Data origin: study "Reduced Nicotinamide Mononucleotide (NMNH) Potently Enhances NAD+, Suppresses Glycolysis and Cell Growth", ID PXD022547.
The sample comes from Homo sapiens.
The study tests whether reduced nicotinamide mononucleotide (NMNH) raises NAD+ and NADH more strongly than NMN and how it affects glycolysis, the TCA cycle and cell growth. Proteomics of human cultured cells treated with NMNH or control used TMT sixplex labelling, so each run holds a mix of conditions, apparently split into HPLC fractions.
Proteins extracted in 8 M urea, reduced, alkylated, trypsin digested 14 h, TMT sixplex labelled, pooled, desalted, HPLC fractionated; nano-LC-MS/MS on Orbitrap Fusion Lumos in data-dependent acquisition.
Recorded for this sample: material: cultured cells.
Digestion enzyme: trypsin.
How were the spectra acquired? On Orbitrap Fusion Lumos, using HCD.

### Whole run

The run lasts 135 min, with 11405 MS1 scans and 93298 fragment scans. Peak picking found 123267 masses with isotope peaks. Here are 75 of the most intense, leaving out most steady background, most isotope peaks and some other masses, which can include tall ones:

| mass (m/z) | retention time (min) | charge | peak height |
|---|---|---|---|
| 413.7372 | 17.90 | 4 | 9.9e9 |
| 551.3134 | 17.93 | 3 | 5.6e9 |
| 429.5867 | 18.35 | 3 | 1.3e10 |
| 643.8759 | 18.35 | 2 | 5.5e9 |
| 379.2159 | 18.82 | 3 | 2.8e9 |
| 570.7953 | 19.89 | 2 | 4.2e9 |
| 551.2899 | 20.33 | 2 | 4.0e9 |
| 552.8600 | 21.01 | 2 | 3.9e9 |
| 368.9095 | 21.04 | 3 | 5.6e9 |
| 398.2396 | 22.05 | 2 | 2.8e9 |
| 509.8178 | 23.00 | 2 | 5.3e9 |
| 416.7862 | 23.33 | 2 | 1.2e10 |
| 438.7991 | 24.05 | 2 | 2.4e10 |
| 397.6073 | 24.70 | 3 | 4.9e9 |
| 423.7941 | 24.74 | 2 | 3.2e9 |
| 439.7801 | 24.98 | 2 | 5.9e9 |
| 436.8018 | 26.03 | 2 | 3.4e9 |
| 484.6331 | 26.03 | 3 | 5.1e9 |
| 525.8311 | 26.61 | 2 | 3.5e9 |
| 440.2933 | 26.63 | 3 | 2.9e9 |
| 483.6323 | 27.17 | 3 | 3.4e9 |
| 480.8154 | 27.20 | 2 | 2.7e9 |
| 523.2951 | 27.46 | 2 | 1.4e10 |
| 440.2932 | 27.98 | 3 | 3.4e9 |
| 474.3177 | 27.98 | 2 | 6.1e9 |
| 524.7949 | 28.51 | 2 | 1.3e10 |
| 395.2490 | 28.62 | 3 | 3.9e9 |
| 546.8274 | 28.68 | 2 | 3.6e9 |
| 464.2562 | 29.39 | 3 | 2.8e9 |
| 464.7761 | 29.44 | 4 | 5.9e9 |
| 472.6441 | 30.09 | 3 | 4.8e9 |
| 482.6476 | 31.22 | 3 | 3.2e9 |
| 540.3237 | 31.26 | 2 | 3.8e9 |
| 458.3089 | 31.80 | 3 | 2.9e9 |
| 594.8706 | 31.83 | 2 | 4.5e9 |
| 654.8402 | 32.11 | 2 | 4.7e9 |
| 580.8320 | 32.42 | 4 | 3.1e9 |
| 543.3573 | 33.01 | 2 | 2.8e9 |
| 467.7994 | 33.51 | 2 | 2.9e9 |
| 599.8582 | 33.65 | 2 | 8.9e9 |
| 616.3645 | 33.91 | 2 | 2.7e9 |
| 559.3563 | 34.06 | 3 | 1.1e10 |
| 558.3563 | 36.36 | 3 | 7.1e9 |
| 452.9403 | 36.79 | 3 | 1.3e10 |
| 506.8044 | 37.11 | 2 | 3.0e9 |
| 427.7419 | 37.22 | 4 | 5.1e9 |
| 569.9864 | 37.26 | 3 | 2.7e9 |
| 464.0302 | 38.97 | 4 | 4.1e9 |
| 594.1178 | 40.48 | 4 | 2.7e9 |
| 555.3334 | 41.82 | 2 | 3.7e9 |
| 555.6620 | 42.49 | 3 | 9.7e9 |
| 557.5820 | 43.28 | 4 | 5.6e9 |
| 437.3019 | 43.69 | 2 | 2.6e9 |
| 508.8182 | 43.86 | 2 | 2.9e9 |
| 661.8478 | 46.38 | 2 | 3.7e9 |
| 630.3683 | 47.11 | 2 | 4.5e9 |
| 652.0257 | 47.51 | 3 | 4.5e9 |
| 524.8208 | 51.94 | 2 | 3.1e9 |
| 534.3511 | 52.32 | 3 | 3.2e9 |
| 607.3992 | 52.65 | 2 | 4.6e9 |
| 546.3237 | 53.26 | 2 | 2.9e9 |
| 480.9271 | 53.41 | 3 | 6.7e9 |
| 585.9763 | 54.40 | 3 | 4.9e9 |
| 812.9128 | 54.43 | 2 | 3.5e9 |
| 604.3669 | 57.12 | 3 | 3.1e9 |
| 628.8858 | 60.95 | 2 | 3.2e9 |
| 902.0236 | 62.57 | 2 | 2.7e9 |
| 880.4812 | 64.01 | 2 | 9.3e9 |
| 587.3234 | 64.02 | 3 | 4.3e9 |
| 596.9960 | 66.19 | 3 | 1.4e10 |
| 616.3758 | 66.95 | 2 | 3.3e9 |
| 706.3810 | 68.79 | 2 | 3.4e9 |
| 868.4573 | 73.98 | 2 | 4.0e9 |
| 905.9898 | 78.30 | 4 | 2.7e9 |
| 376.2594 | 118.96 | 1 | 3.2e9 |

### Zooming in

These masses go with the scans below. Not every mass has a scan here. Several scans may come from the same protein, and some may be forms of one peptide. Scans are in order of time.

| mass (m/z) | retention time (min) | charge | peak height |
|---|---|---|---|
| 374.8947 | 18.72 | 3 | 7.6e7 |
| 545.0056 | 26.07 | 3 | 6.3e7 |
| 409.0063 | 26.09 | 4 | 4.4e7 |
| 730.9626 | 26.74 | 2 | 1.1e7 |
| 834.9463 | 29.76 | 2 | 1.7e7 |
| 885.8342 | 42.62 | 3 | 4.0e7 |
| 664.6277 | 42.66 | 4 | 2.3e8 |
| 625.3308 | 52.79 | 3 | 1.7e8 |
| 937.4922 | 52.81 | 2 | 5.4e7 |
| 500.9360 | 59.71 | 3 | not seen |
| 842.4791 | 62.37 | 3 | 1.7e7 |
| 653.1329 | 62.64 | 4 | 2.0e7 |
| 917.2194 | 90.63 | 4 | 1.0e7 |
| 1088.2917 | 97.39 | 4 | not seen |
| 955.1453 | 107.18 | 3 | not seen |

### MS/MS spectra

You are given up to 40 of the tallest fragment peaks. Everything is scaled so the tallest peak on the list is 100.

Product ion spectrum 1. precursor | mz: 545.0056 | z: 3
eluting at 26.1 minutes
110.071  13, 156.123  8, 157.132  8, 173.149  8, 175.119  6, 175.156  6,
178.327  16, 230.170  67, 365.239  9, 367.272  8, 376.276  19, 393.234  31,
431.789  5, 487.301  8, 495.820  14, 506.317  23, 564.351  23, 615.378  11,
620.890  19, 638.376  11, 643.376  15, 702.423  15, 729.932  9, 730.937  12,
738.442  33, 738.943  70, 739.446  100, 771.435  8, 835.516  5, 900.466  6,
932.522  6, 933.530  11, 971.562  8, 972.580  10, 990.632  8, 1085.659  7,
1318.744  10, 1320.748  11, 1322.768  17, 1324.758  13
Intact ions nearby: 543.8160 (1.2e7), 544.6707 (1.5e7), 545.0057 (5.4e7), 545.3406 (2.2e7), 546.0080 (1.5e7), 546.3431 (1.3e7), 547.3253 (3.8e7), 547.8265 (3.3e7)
Best candidate: [TMT6plex]-YLHQEK[TMT6plex]K[TMT6plex]
Chance of being right: 0.99
Competing matches: n/a
Source protein: Lymphokine-activated killer T-cell-originated protein kinase (PBK, Q96KB5)
Peak assignments: {"110.071": "imm(H)", "230.170": "whole tag", "365.239": "a1+", "367.272": "y2++", "376.276": "y1+", "393.234": "b1+", "431.789": "y3++", "495.820": "y4++", "506.317": "b2+", "564.351": "y5++", "615.378": "a3+", "620.890": "y6++", "643.376": "b3+", "771.435": "b4+", "990.632": "y4+"}

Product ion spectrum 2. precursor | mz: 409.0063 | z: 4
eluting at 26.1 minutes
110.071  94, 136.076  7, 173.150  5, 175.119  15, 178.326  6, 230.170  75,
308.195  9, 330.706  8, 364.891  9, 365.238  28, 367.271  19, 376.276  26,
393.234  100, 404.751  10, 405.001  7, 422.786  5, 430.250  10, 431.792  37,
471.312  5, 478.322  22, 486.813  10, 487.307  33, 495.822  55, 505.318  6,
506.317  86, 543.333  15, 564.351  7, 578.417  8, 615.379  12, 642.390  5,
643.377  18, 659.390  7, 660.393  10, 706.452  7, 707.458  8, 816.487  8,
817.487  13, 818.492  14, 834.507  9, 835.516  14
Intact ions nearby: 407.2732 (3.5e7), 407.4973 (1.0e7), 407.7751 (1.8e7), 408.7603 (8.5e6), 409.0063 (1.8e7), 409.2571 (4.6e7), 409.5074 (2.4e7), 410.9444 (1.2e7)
The same neutral mass as scan 1, at another charge and at about the same time. Recurring here: that scan's b1+, b2+, b3+, y1+, y2++, y3++, y4++ and y5++.
Best candidate: [TMT6plex]-YLHQEK[TMT6plex]K[TMT6plex]
Chance of being right: 0.99
Competing matches: n/a
Source protein: Lymphokine-activated killer T-cell-originated protein kinase (PBK, Q96KB5)
Peak assignments: {"110.071": "imm(H)", "136.076": "imm(Y)", "230.170": "whole tag", "365.238": "a1+", "367.271": "y2++", "376.276": "y1+", "393.234": "b1+", "404.751": "prec-NH3++++", "405.001": "prec-NH3++++ isotope", "422.786": "y3-H2O++", "431.792": "y3++", "478.322": "a2+", "486.813": "y4-H2O++", "487.307": "y4-NH3++", "495.822": "y4++", "506.317": "b2+", "564.351": "y5++", "615.379": "a3+", "643.377": "b3+"}

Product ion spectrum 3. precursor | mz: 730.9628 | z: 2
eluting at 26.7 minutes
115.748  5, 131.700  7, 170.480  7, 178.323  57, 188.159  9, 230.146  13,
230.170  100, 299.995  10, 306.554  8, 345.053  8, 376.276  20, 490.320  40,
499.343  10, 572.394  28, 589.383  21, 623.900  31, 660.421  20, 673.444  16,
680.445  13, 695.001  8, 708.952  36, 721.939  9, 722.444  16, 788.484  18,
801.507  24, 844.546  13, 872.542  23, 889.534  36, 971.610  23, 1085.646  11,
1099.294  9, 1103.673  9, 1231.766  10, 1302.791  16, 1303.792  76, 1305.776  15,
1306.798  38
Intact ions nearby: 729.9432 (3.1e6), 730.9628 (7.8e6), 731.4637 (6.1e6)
Best candidate: TLK[TMT6plex]TQAVNK[TMT6plex]
Chance of being right: 0.99
Competing matches: n/a
Source protein: Rho-associated protein kinase 2 (ROCK2, O75116) (or a close relative)
Peak assignments: {"230.170": "whole tag", "376.276": "y1+", "490.320": "y2+", "572.394": "b3+", "589.383": "y3+", "623.900": "y7++", "660.421": "y4+", "673.444": "b4+", "680.445": "y8++", "722.444": "prec-NH3++", "788.484": "y5+", "801.507": "b5+", "844.546": "a6+", "872.542": "b6+", "889.534": "y6+", "971.610": "b7+", "1085.646": "b8+"}

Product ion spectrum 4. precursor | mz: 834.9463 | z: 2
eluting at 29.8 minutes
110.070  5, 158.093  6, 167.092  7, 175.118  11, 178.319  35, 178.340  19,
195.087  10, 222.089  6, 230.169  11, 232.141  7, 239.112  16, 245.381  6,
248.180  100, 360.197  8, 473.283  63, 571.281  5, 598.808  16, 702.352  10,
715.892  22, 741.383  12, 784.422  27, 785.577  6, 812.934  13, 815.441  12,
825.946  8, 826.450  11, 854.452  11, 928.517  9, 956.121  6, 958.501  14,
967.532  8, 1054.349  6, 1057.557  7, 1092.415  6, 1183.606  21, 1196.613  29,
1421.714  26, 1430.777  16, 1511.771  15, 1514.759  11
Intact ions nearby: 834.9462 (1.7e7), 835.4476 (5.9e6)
Best candidate: [TMT6plex]-THGSEIINDLQGR
Chance of being right: 0.99
Competing matches: n/a
Source protein: Rho-associated protein kinase 2 (ROCK2, O75116)
Peak assignments: {"110.070": "imm(H)", "158.093": "y1-NH3+", "167.092": "internal-HG-CO", "175.118": "y1+", "195.087": "internal-HG", "230.169": "whole tag", "232.141": "y2+", "360.197": "y3+", "473.283": "y4+", "571.281": "y5-NH3+", "598.808": "b9++", "702.352": "y6+", "741.383": "b5+", "815.441": "y7+", "825.946": "prec-H2O++", "826.450": "prec-NH3++", "854.452": "b6+", "928.517": "y8+", "967.532": "b7+", "1057.557": "y9+", "1183.606": "y11-H2O+", "1196.613": "b9+"}

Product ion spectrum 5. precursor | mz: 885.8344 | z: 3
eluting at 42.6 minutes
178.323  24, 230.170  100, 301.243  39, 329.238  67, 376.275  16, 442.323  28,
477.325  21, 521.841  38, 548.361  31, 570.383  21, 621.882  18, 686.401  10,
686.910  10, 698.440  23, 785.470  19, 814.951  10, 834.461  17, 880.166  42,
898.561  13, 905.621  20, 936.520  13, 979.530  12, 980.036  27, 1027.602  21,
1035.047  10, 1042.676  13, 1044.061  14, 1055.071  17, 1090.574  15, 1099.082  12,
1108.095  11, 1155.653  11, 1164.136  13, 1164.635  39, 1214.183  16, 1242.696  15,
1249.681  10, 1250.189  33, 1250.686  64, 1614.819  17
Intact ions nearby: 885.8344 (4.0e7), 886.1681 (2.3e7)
Best candidate: [TMT6plex]-VIQQSLEQEEAEHK[TMT6plex]ATK[TMT6plex]
Chance of being right: 0.99
Competing matches: n/a
Source protein: Rho-associated protein kinase 2 (ROCK2, O75116)
Peak assignments: {"230.170": "whole tag", "301.243": "a1+", "329.238": "b1+", "376.275": "y1+", "442.323": "b2+", "477.325": "y2+", "521.841": "y5++", "548.361": "y3+", "570.383": "b3+", "621.882": "y7++", "686.401": "y8++", "698.440": "b4+", "785.470": "b5+", "814.951": "y10++", "880.166": "prec-NH3+++", "898.561": "b6+", "905.621": "y4+", "979.530": "y13++", "980.036": "y13++ isotope", "1027.602": "b7+", "1035.047": "y14-NH3++", "1042.676": "y5+", "1099.082": "y15-NH3++", "1155.653": "b8+", "1164.136": "y16++"}

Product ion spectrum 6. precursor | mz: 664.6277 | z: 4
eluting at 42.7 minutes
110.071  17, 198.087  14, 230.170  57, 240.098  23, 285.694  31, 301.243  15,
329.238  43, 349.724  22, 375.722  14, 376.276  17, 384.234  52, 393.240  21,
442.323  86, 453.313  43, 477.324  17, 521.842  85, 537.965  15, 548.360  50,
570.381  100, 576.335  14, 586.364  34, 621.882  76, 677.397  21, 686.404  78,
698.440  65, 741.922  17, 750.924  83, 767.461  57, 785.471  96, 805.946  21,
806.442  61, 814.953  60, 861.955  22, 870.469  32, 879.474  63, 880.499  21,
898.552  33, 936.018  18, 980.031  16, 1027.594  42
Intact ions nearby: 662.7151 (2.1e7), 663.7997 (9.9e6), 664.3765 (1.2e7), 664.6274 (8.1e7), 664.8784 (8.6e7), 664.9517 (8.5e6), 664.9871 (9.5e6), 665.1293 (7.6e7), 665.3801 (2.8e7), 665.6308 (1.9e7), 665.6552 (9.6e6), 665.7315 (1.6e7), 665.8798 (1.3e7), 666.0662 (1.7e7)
Same neutral mass as scan 5, in a different charge state and at about the same time. The peaks in common include that scan's b7+, y1+, y2+, y3+, y5++, y7++, y8++ and y10++.
Best candidate: [TMT6plex]-VIQQSLEQEEAEHK[TMT6plex]ATK[TMT6plex]
Chance of being right: 0.99
Competing matches: n/a
Source protein: Rho-associated protein kinase 2 (ROCK2, O75116)
Peak assignments: {"110.071": "imm(H)", "230.170": "whole tag", "301.243": "a1+", "329.238": "b1+", "376.276": "y1+", "442.323": "b2+", "453.313": "y4++", "477.324": "y2+", "521.842": "y5++", "548.360": "y3+", "570.381": "b3+", "586.364": "y6++", "621.882": "y7++", "677.397": "y8-H2O++", "686.404": "y8++", "698.440": "b4+", "741.922": "y9-H2O++", "750.924": "y9++", "767.461": "b5-H2O+", "785.471": "b5+", "805.946": "y10-H2O++", "806.442": "y10-NH3++", "814.953": "y10++", "870.469": "y11-H2O++", "879.474": "y11++", "898.552": "b6+", "936.018": "y12++", "1027.594": "b7+"}

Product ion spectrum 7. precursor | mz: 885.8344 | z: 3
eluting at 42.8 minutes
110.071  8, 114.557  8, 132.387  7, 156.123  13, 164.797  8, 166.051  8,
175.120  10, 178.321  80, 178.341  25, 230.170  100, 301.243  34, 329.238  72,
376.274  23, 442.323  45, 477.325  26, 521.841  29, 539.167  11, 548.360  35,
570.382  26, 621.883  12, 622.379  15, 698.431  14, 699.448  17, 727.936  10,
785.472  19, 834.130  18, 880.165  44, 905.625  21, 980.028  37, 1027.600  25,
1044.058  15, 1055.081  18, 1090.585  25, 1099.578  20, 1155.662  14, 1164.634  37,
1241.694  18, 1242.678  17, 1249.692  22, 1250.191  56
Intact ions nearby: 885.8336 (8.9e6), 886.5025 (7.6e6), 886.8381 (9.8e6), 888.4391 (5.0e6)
The same precursor as scan 5 and at about the same time. Recurring here: that scan's b7+, b8+, y1+, y2+, y3+, y4+, y5++ and y7++.
Best candidate: [TMT6plex]-VIQQSLEQEEAEHK[TMT6plex]ATK[TMT6plex]
Chance of being right: 0.99
Competing matches: n/a
Source protein: Rho-associated protein kinase 2 (ROCK2, O75116)
Peak assignments: {"110.071": "imm(H)", "230.170": "whole tag", "301.243": "a1+", "329.238": "b1+", "376.274": "y1+", "442.323": "b2+", "477.325": "y2+", "521.841": "y5++", "548.360": "y3+", "570.382": "b3+", "621.883": "y7++", "622.379": "y7++ isotope", "785.472": "b5+", "880.165": "prec-NH3+++", "905.625": "y4+", "1027.600": "b7+", "1155.662": "b8+"}

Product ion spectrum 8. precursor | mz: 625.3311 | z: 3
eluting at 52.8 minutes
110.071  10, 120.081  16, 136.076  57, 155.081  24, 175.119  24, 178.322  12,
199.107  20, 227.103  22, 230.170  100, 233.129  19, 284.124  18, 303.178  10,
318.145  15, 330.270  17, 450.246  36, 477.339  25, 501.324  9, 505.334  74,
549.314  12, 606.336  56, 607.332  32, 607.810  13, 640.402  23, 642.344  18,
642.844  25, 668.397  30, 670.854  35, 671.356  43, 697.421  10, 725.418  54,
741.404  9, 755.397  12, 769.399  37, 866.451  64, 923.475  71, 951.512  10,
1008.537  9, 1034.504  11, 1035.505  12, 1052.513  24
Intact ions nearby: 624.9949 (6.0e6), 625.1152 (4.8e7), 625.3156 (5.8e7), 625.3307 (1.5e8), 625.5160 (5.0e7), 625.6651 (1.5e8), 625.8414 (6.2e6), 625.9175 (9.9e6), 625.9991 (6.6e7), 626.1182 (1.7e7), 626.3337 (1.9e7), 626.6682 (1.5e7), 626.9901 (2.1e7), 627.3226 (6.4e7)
Best candidate: K[TMT6plex]FYGPEGPYGVFAGR
Chance of being right: 0.95
Competing matches: n/a
Source protein: Membrane-associated progesterone receptor component 1 (PGRMC1, O00264)
Peak assignments: {"120.081": "imm(F)", "136.076": "imm(Y)", "155.081": "internal-GP", "175.119": "y1+", "199.107": "internal-PE-CO", "227.103": "internal-PE", "230.170": "whole tag", "284.124": "internal-GPE", "303.178": "y3+", "318.145": "internal-YGP", "330.270": "a1+", "450.246": "y4+", "477.339": "a2+", "505.334": "b2+", "549.314": "y5+", "606.336": "y6+", "640.402": "a3+", "668.397": "b3+", "697.421": "a4+", "725.418": "b4+", "769.399": "y7+", "866.451": "y8+", "923.475": "y9+", "951.512": "b6+", "1008.537": "b7+", "1034.504": "y10-H2O+", "1035.505": "y10-H2O+ isotope", "1052.513": "y10+"}

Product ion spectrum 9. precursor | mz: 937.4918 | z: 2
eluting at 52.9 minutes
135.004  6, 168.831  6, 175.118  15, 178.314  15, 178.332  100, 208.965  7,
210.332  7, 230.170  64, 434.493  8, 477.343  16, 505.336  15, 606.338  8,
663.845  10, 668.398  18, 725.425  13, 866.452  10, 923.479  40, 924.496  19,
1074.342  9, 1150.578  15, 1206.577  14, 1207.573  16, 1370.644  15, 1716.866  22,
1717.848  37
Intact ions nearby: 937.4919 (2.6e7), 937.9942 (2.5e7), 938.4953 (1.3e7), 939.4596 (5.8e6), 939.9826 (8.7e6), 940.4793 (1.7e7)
Same neutral mass as scan 8, in a different charge state and at about the same time. Recurring here: scan 8's b2+, b3+, b4+, y1+, y6+, y8+ and y9+.
Best candidate: K[TMT6plex]FYGPEGPYGVFAGR
Chance of being right: 0.95
Competing matches: n/a
Source protein: Membrane-associated progesterone receptor component 1 (PGRMC1, O00264)
Peak assignments: {"175.118": "y1+", "230.170": "whole tag", "477.343": "a2+", "505.336": "b2+", "606.338": "y6+", "668.398": "b3+", "725.425": "b4+", "866.452": "y8+", "923.479": "y9+", "1206.577": "y12+", "1207.573": "y12+ isotope"}

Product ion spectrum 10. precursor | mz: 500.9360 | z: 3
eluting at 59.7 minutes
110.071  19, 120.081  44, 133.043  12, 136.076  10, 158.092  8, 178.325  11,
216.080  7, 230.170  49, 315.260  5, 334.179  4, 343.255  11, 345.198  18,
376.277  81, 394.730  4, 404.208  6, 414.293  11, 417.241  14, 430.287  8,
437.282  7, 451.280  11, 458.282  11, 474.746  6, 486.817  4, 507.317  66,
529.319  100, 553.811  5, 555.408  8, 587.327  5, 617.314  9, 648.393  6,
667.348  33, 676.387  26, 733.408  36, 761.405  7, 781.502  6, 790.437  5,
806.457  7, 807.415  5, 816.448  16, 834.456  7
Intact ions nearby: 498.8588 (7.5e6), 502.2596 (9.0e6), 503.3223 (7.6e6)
Best candidate: [TMT6plex]-LADFGTC[Carbamidomethyl]MK[TMT6plex]
Chance of being right: 0.99
Competing matches: n/a
Source protein: Rho-associated protein kinase 2 (ROCK2, O75116) (or a close relative)
Peak assignments: {"120.081": "imm(F)", "133.043": "imm(C(cam))", "230.170": "whole tag", "315.260": "a1+", "334.179": "y3++", "343.255": "b1+", "376.277": "y1+", "404.208": "y5-H2O++", "414.293": "b2+", "507.317": "y2+", "529.319": "b3+", "648.393": "a4+", "667.348": "y3+", "676.387": "b4+", "733.408": "b5+", "806.457": "a6+", "816.448": "b6-H2O+", "834.456": "b6+"}

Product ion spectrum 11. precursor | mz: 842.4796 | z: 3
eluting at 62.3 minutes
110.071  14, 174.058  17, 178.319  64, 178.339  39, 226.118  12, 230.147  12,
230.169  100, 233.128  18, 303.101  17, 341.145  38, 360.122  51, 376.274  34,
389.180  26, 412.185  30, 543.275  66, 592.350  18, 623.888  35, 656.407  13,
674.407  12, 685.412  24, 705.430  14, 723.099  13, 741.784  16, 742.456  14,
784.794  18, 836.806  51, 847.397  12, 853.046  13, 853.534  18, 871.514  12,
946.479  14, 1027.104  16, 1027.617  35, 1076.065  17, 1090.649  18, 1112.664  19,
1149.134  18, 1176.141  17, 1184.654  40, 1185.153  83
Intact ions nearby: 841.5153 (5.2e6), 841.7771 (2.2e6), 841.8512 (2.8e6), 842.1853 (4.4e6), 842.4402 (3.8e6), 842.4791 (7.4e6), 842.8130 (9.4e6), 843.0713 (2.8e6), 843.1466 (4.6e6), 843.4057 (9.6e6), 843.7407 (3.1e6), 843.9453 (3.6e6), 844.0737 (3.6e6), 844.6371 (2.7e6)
Best candidate: [Acetyl]-MEGISNFK[TMT6plex]TPSK[TMT6plex]LSEK[TMT6plex]
Chance of being right: 0.99
Competing matches: n/a
Source protein: Lymphokine-activated killer T-cell-originated protein kinase (PBK, Q96KB5)
Peak assignments: {"174.058": "b1+", "230.169": "whole tag", "303.101": "b2+", "360.122": "b3+", "376.274": "y1+", "592.350": "y3+", "623.888": "y7++", "674.407": "y8++", "705.430": "y4+", "741.784": "y14+++", "784.794": "y15+++", "836.806": "prec-NH3+++", "853.046": "y9++", "1027.104": "y12++"}

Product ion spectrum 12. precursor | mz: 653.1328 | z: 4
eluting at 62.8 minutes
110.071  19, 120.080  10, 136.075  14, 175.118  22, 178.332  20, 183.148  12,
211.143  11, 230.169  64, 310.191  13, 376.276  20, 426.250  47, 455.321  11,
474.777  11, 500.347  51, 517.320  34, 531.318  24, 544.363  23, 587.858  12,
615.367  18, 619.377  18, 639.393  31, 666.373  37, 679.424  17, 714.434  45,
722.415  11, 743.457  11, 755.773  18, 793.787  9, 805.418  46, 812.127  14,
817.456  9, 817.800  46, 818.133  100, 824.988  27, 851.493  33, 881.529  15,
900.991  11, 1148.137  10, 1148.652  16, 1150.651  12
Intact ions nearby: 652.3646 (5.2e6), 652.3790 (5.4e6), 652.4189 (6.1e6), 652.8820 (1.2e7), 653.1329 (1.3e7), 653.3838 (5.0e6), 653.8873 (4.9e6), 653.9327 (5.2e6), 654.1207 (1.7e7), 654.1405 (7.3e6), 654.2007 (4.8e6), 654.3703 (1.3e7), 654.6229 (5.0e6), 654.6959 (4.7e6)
Best candidate: [TMT6plex]-GLQMK[TMT6plex]AEDYDVVK[TMT6plex]VIGR as its M+1 isotope
Chance of being right: 0.55
Competing matches: n/a
Source protein: Rho-associated protein kinase 2 (ROCK2, O75116), if the peptide is right
Peak assignments: {"136.075": "imm(Y)", "175.118": "y1+", "230.169": "whole tag", "500.347": "y7++", "639.393": "y9++", "666.373": "b8++", "722.415": "b13+++", "805.418": "b10++"}

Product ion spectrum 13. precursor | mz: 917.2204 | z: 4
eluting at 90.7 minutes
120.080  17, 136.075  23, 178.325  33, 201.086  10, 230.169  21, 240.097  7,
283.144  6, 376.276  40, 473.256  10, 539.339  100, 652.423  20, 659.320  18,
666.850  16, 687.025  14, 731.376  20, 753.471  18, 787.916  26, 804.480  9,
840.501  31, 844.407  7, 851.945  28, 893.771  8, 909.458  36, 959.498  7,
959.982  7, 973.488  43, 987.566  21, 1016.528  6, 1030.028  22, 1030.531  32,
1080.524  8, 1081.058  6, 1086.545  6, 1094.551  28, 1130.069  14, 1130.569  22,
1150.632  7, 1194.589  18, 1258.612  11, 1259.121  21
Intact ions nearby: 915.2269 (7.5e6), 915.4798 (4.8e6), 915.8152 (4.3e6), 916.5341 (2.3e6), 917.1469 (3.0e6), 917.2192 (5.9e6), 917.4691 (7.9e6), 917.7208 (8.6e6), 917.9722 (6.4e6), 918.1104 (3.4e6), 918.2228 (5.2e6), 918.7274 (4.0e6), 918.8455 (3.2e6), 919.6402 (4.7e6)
Best candidate: [TMT6plex]-QDADGQMK[TMT6plex]ELQDQLEAEQYFSTLYK[TMT6plex]
Chance of being right: 0.99
Competing matches: n/a
Source protein: Rho-associated protein kinase 2 (ROCK2, O75116)
Peak assignments: {"120.080": "imm(F)", "136.075": "imm(Y)", "201.086": "internal-EA", "230.169": "whole tag", "376.276": "y1+", "473.256": "b2+", "539.339": "y2+", "652.423": "y3+", "659.320": "b4+", "666.850": "b8++", "731.376": "b9++", "753.471": "y4+", "787.916": "b10++", "840.501": "y5+", "844.407": "b6+", "851.945": "b11++", "909.458": "b12++", "973.488": "b13++", "987.566": "y6+", "1030.028": "b14++", "1030.531": "b14++ isotope", "1094.551": "b15++", "1130.069": "b16++", "1130.569": "b16++ isotope", "1150.632": "y7+", "1194.589": "b17++", "1258.612": "b18++", "1259.121": "b18++ isotope"}

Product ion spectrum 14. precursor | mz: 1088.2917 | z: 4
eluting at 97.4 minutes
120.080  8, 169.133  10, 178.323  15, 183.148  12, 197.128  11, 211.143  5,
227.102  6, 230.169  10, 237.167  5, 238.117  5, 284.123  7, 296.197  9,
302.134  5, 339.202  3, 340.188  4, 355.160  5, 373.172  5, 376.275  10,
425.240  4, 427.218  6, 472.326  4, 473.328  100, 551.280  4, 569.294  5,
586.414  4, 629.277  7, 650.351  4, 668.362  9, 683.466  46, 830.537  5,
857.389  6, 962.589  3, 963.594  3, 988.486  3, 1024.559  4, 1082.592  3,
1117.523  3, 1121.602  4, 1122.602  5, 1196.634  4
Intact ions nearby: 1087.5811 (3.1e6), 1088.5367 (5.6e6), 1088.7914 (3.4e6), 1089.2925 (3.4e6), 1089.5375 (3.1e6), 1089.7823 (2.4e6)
Best candidate: ETAAPVVPELSSDIDSSNFDDIEDDK[TMT6plex]GDVETFPIPK[TMT6plex]
Chance of being right: 0.90
Competing matches: n/a
Source protein: Rho-associated protein kinase 2 (ROCK2, O75116)
Peak assignments: {"120.080": "imm(F)", "169.133": "internal-PV-CO", "183.148": "internal-PI-CO", "197.128": "internal-PV", "211.143": "internal-PI", "227.102": "internal-PE", "230.169": "whole tag", "237.167": "y2++", "284.123": "b3-H2O+", "296.197": "internal-PVV", "302.134": "b3+", "339.202": "internal-AAPV", "340.188": "internal-PEL", "355.160": "b4-H2O+", "373.172": "b4+", "376.275": "y1+", "425.240": "internal-VVPE", "427.218": "internal-PELS", "473.328": "y2+", "551.280": "b6-H2O+", "569.294": "b6+", "586.414": "y3+", "629.277": "internal-PELSSD", "650.351": "b7-H2O+", "668.362": "b7+", "683.466": "y4+", "830.537": "y5+", "1024.559": "y14++"}

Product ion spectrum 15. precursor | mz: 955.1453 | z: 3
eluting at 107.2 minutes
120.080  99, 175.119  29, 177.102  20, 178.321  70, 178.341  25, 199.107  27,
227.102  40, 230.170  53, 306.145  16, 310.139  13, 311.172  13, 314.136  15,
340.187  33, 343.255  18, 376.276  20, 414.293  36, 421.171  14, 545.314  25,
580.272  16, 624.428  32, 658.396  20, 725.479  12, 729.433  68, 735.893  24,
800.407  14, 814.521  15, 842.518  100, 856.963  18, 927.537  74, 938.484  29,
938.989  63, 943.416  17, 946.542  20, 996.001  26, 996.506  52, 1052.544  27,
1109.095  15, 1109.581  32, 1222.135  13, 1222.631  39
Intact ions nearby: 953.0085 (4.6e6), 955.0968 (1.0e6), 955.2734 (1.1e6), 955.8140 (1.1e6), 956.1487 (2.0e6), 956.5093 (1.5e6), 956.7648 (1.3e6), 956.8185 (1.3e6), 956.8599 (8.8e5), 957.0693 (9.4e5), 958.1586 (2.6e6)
Best candidate: [Acetyl]-SGFSPELIDYLEGK[TMT6plex]ISFEEFER
Chance of being right: 0.99
Competing matches: n/a
Source protein: General transcription factor 3C polypeptide 3 (GTF3C3, Q9Y5Q9)
Peak assignments: {"120.080": "imm(F)", "175.119": "y1+", "230.170": "whole tag", "306.145": "a3+", "314.136": "internal-SPE", "340.187": "internal-PEL", "421.171": "b4+", "580.272": "y4+", "735.893": "y10++", "800.407": "y11++", "856.963": "y12++", "938.484": "y13++", "938.989": "y13++ isotope", "943.416": "y7+", "996.001": "y14++", "996.506": "y14++ isotope", "1052.544": "y15++", "1109.095": "y16++", "1222.135": "y18++"}

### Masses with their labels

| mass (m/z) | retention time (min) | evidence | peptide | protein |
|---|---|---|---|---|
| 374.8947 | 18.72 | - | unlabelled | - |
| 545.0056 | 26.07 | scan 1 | [TMT6plex]-YLHQEK[TMT6plex]K[TMT6plex] | PBK |
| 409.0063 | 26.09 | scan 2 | [TMT6plex]-YLHQEK[TMT6plex]K[TMT6plex] | PBK |
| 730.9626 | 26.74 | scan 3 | TLK[TMT6plex]TQAVNK[TMT6plex] | ROCK2 (or a close relative) |
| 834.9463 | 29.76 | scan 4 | [TMT6plex]-THGSEIINDLQGR | ROCK2 |
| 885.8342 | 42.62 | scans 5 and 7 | [TMT6plex]-VIQQSLEQEEAEHK[TMT6plex]ATK[TMT6plex] | ROCK2 |
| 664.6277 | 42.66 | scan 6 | [TMT6plex]-VIQQSLEQEEAEHK[TMT6plex]ATK[TMT6plex] | ROCK2 |
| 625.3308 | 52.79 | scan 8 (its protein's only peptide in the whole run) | K[TMT6plex]FYGPEGPYGVFAGR | PGRMC1 (rests on one peptide) |
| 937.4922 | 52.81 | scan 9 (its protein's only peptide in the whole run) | K[TMT6plex]FYGPEGPYGVFAGR | PGRMC1 (rests on one peptide) |
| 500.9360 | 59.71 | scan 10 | [TMT6plex]-LADFGTC[Carbamidomethyl]MK[TMT6plex] | ROCK2 (or a close relative) |
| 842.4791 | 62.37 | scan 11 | [Acetyl]-MEGISNFK[TMT6plex]TPSK[TMT6plex]LSEK[TMT6plex] | PBK |
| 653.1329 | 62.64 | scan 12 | [TMT6plex]-GLQMK[TMT6plex]AEDYDVVK[TMT6plex]VIGR as its M+1 isotope (uncertain) | ROCK2, if the peptide is right |
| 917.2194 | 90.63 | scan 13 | [TMT6plex]-QDADGQMK[TMT6plex]ELQDQLEAEQYFSTLYK[TMT6plex] | ROCK2 |
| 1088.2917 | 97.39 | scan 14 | ETAAPVVPELSSDIDSSNFDDIEDDK[TMT6plex]GDVETFPIPK[TMT6plex] | ROCK2 |
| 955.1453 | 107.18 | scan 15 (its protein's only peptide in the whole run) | [Acetyl]-SGFSPELIDYLEGK[TMT6plex]ISFEEFER | GTF3C3 (rests on one peptide) |

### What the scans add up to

- Scans 1, 2 and 11: 2 peptides of Lymphokine-activated killer T-cell-originated protein kinase (PBK, Q96KB5). These scans cover residues 1-16 and 156-162 of its 322 residues.
- Scans 3, 4, 5, 6, 7, 10, 13 and 14: 6 peptides of Rho-associated protein kinase 2 (ROCK2, O75116). These scans cover residues 230-238, 366-401, 635-647, 696-712, 853-877 and 1029-1037 of its 1388 residues. 2 of the peptides could also come from a close relative. Scan 12 may belong here too.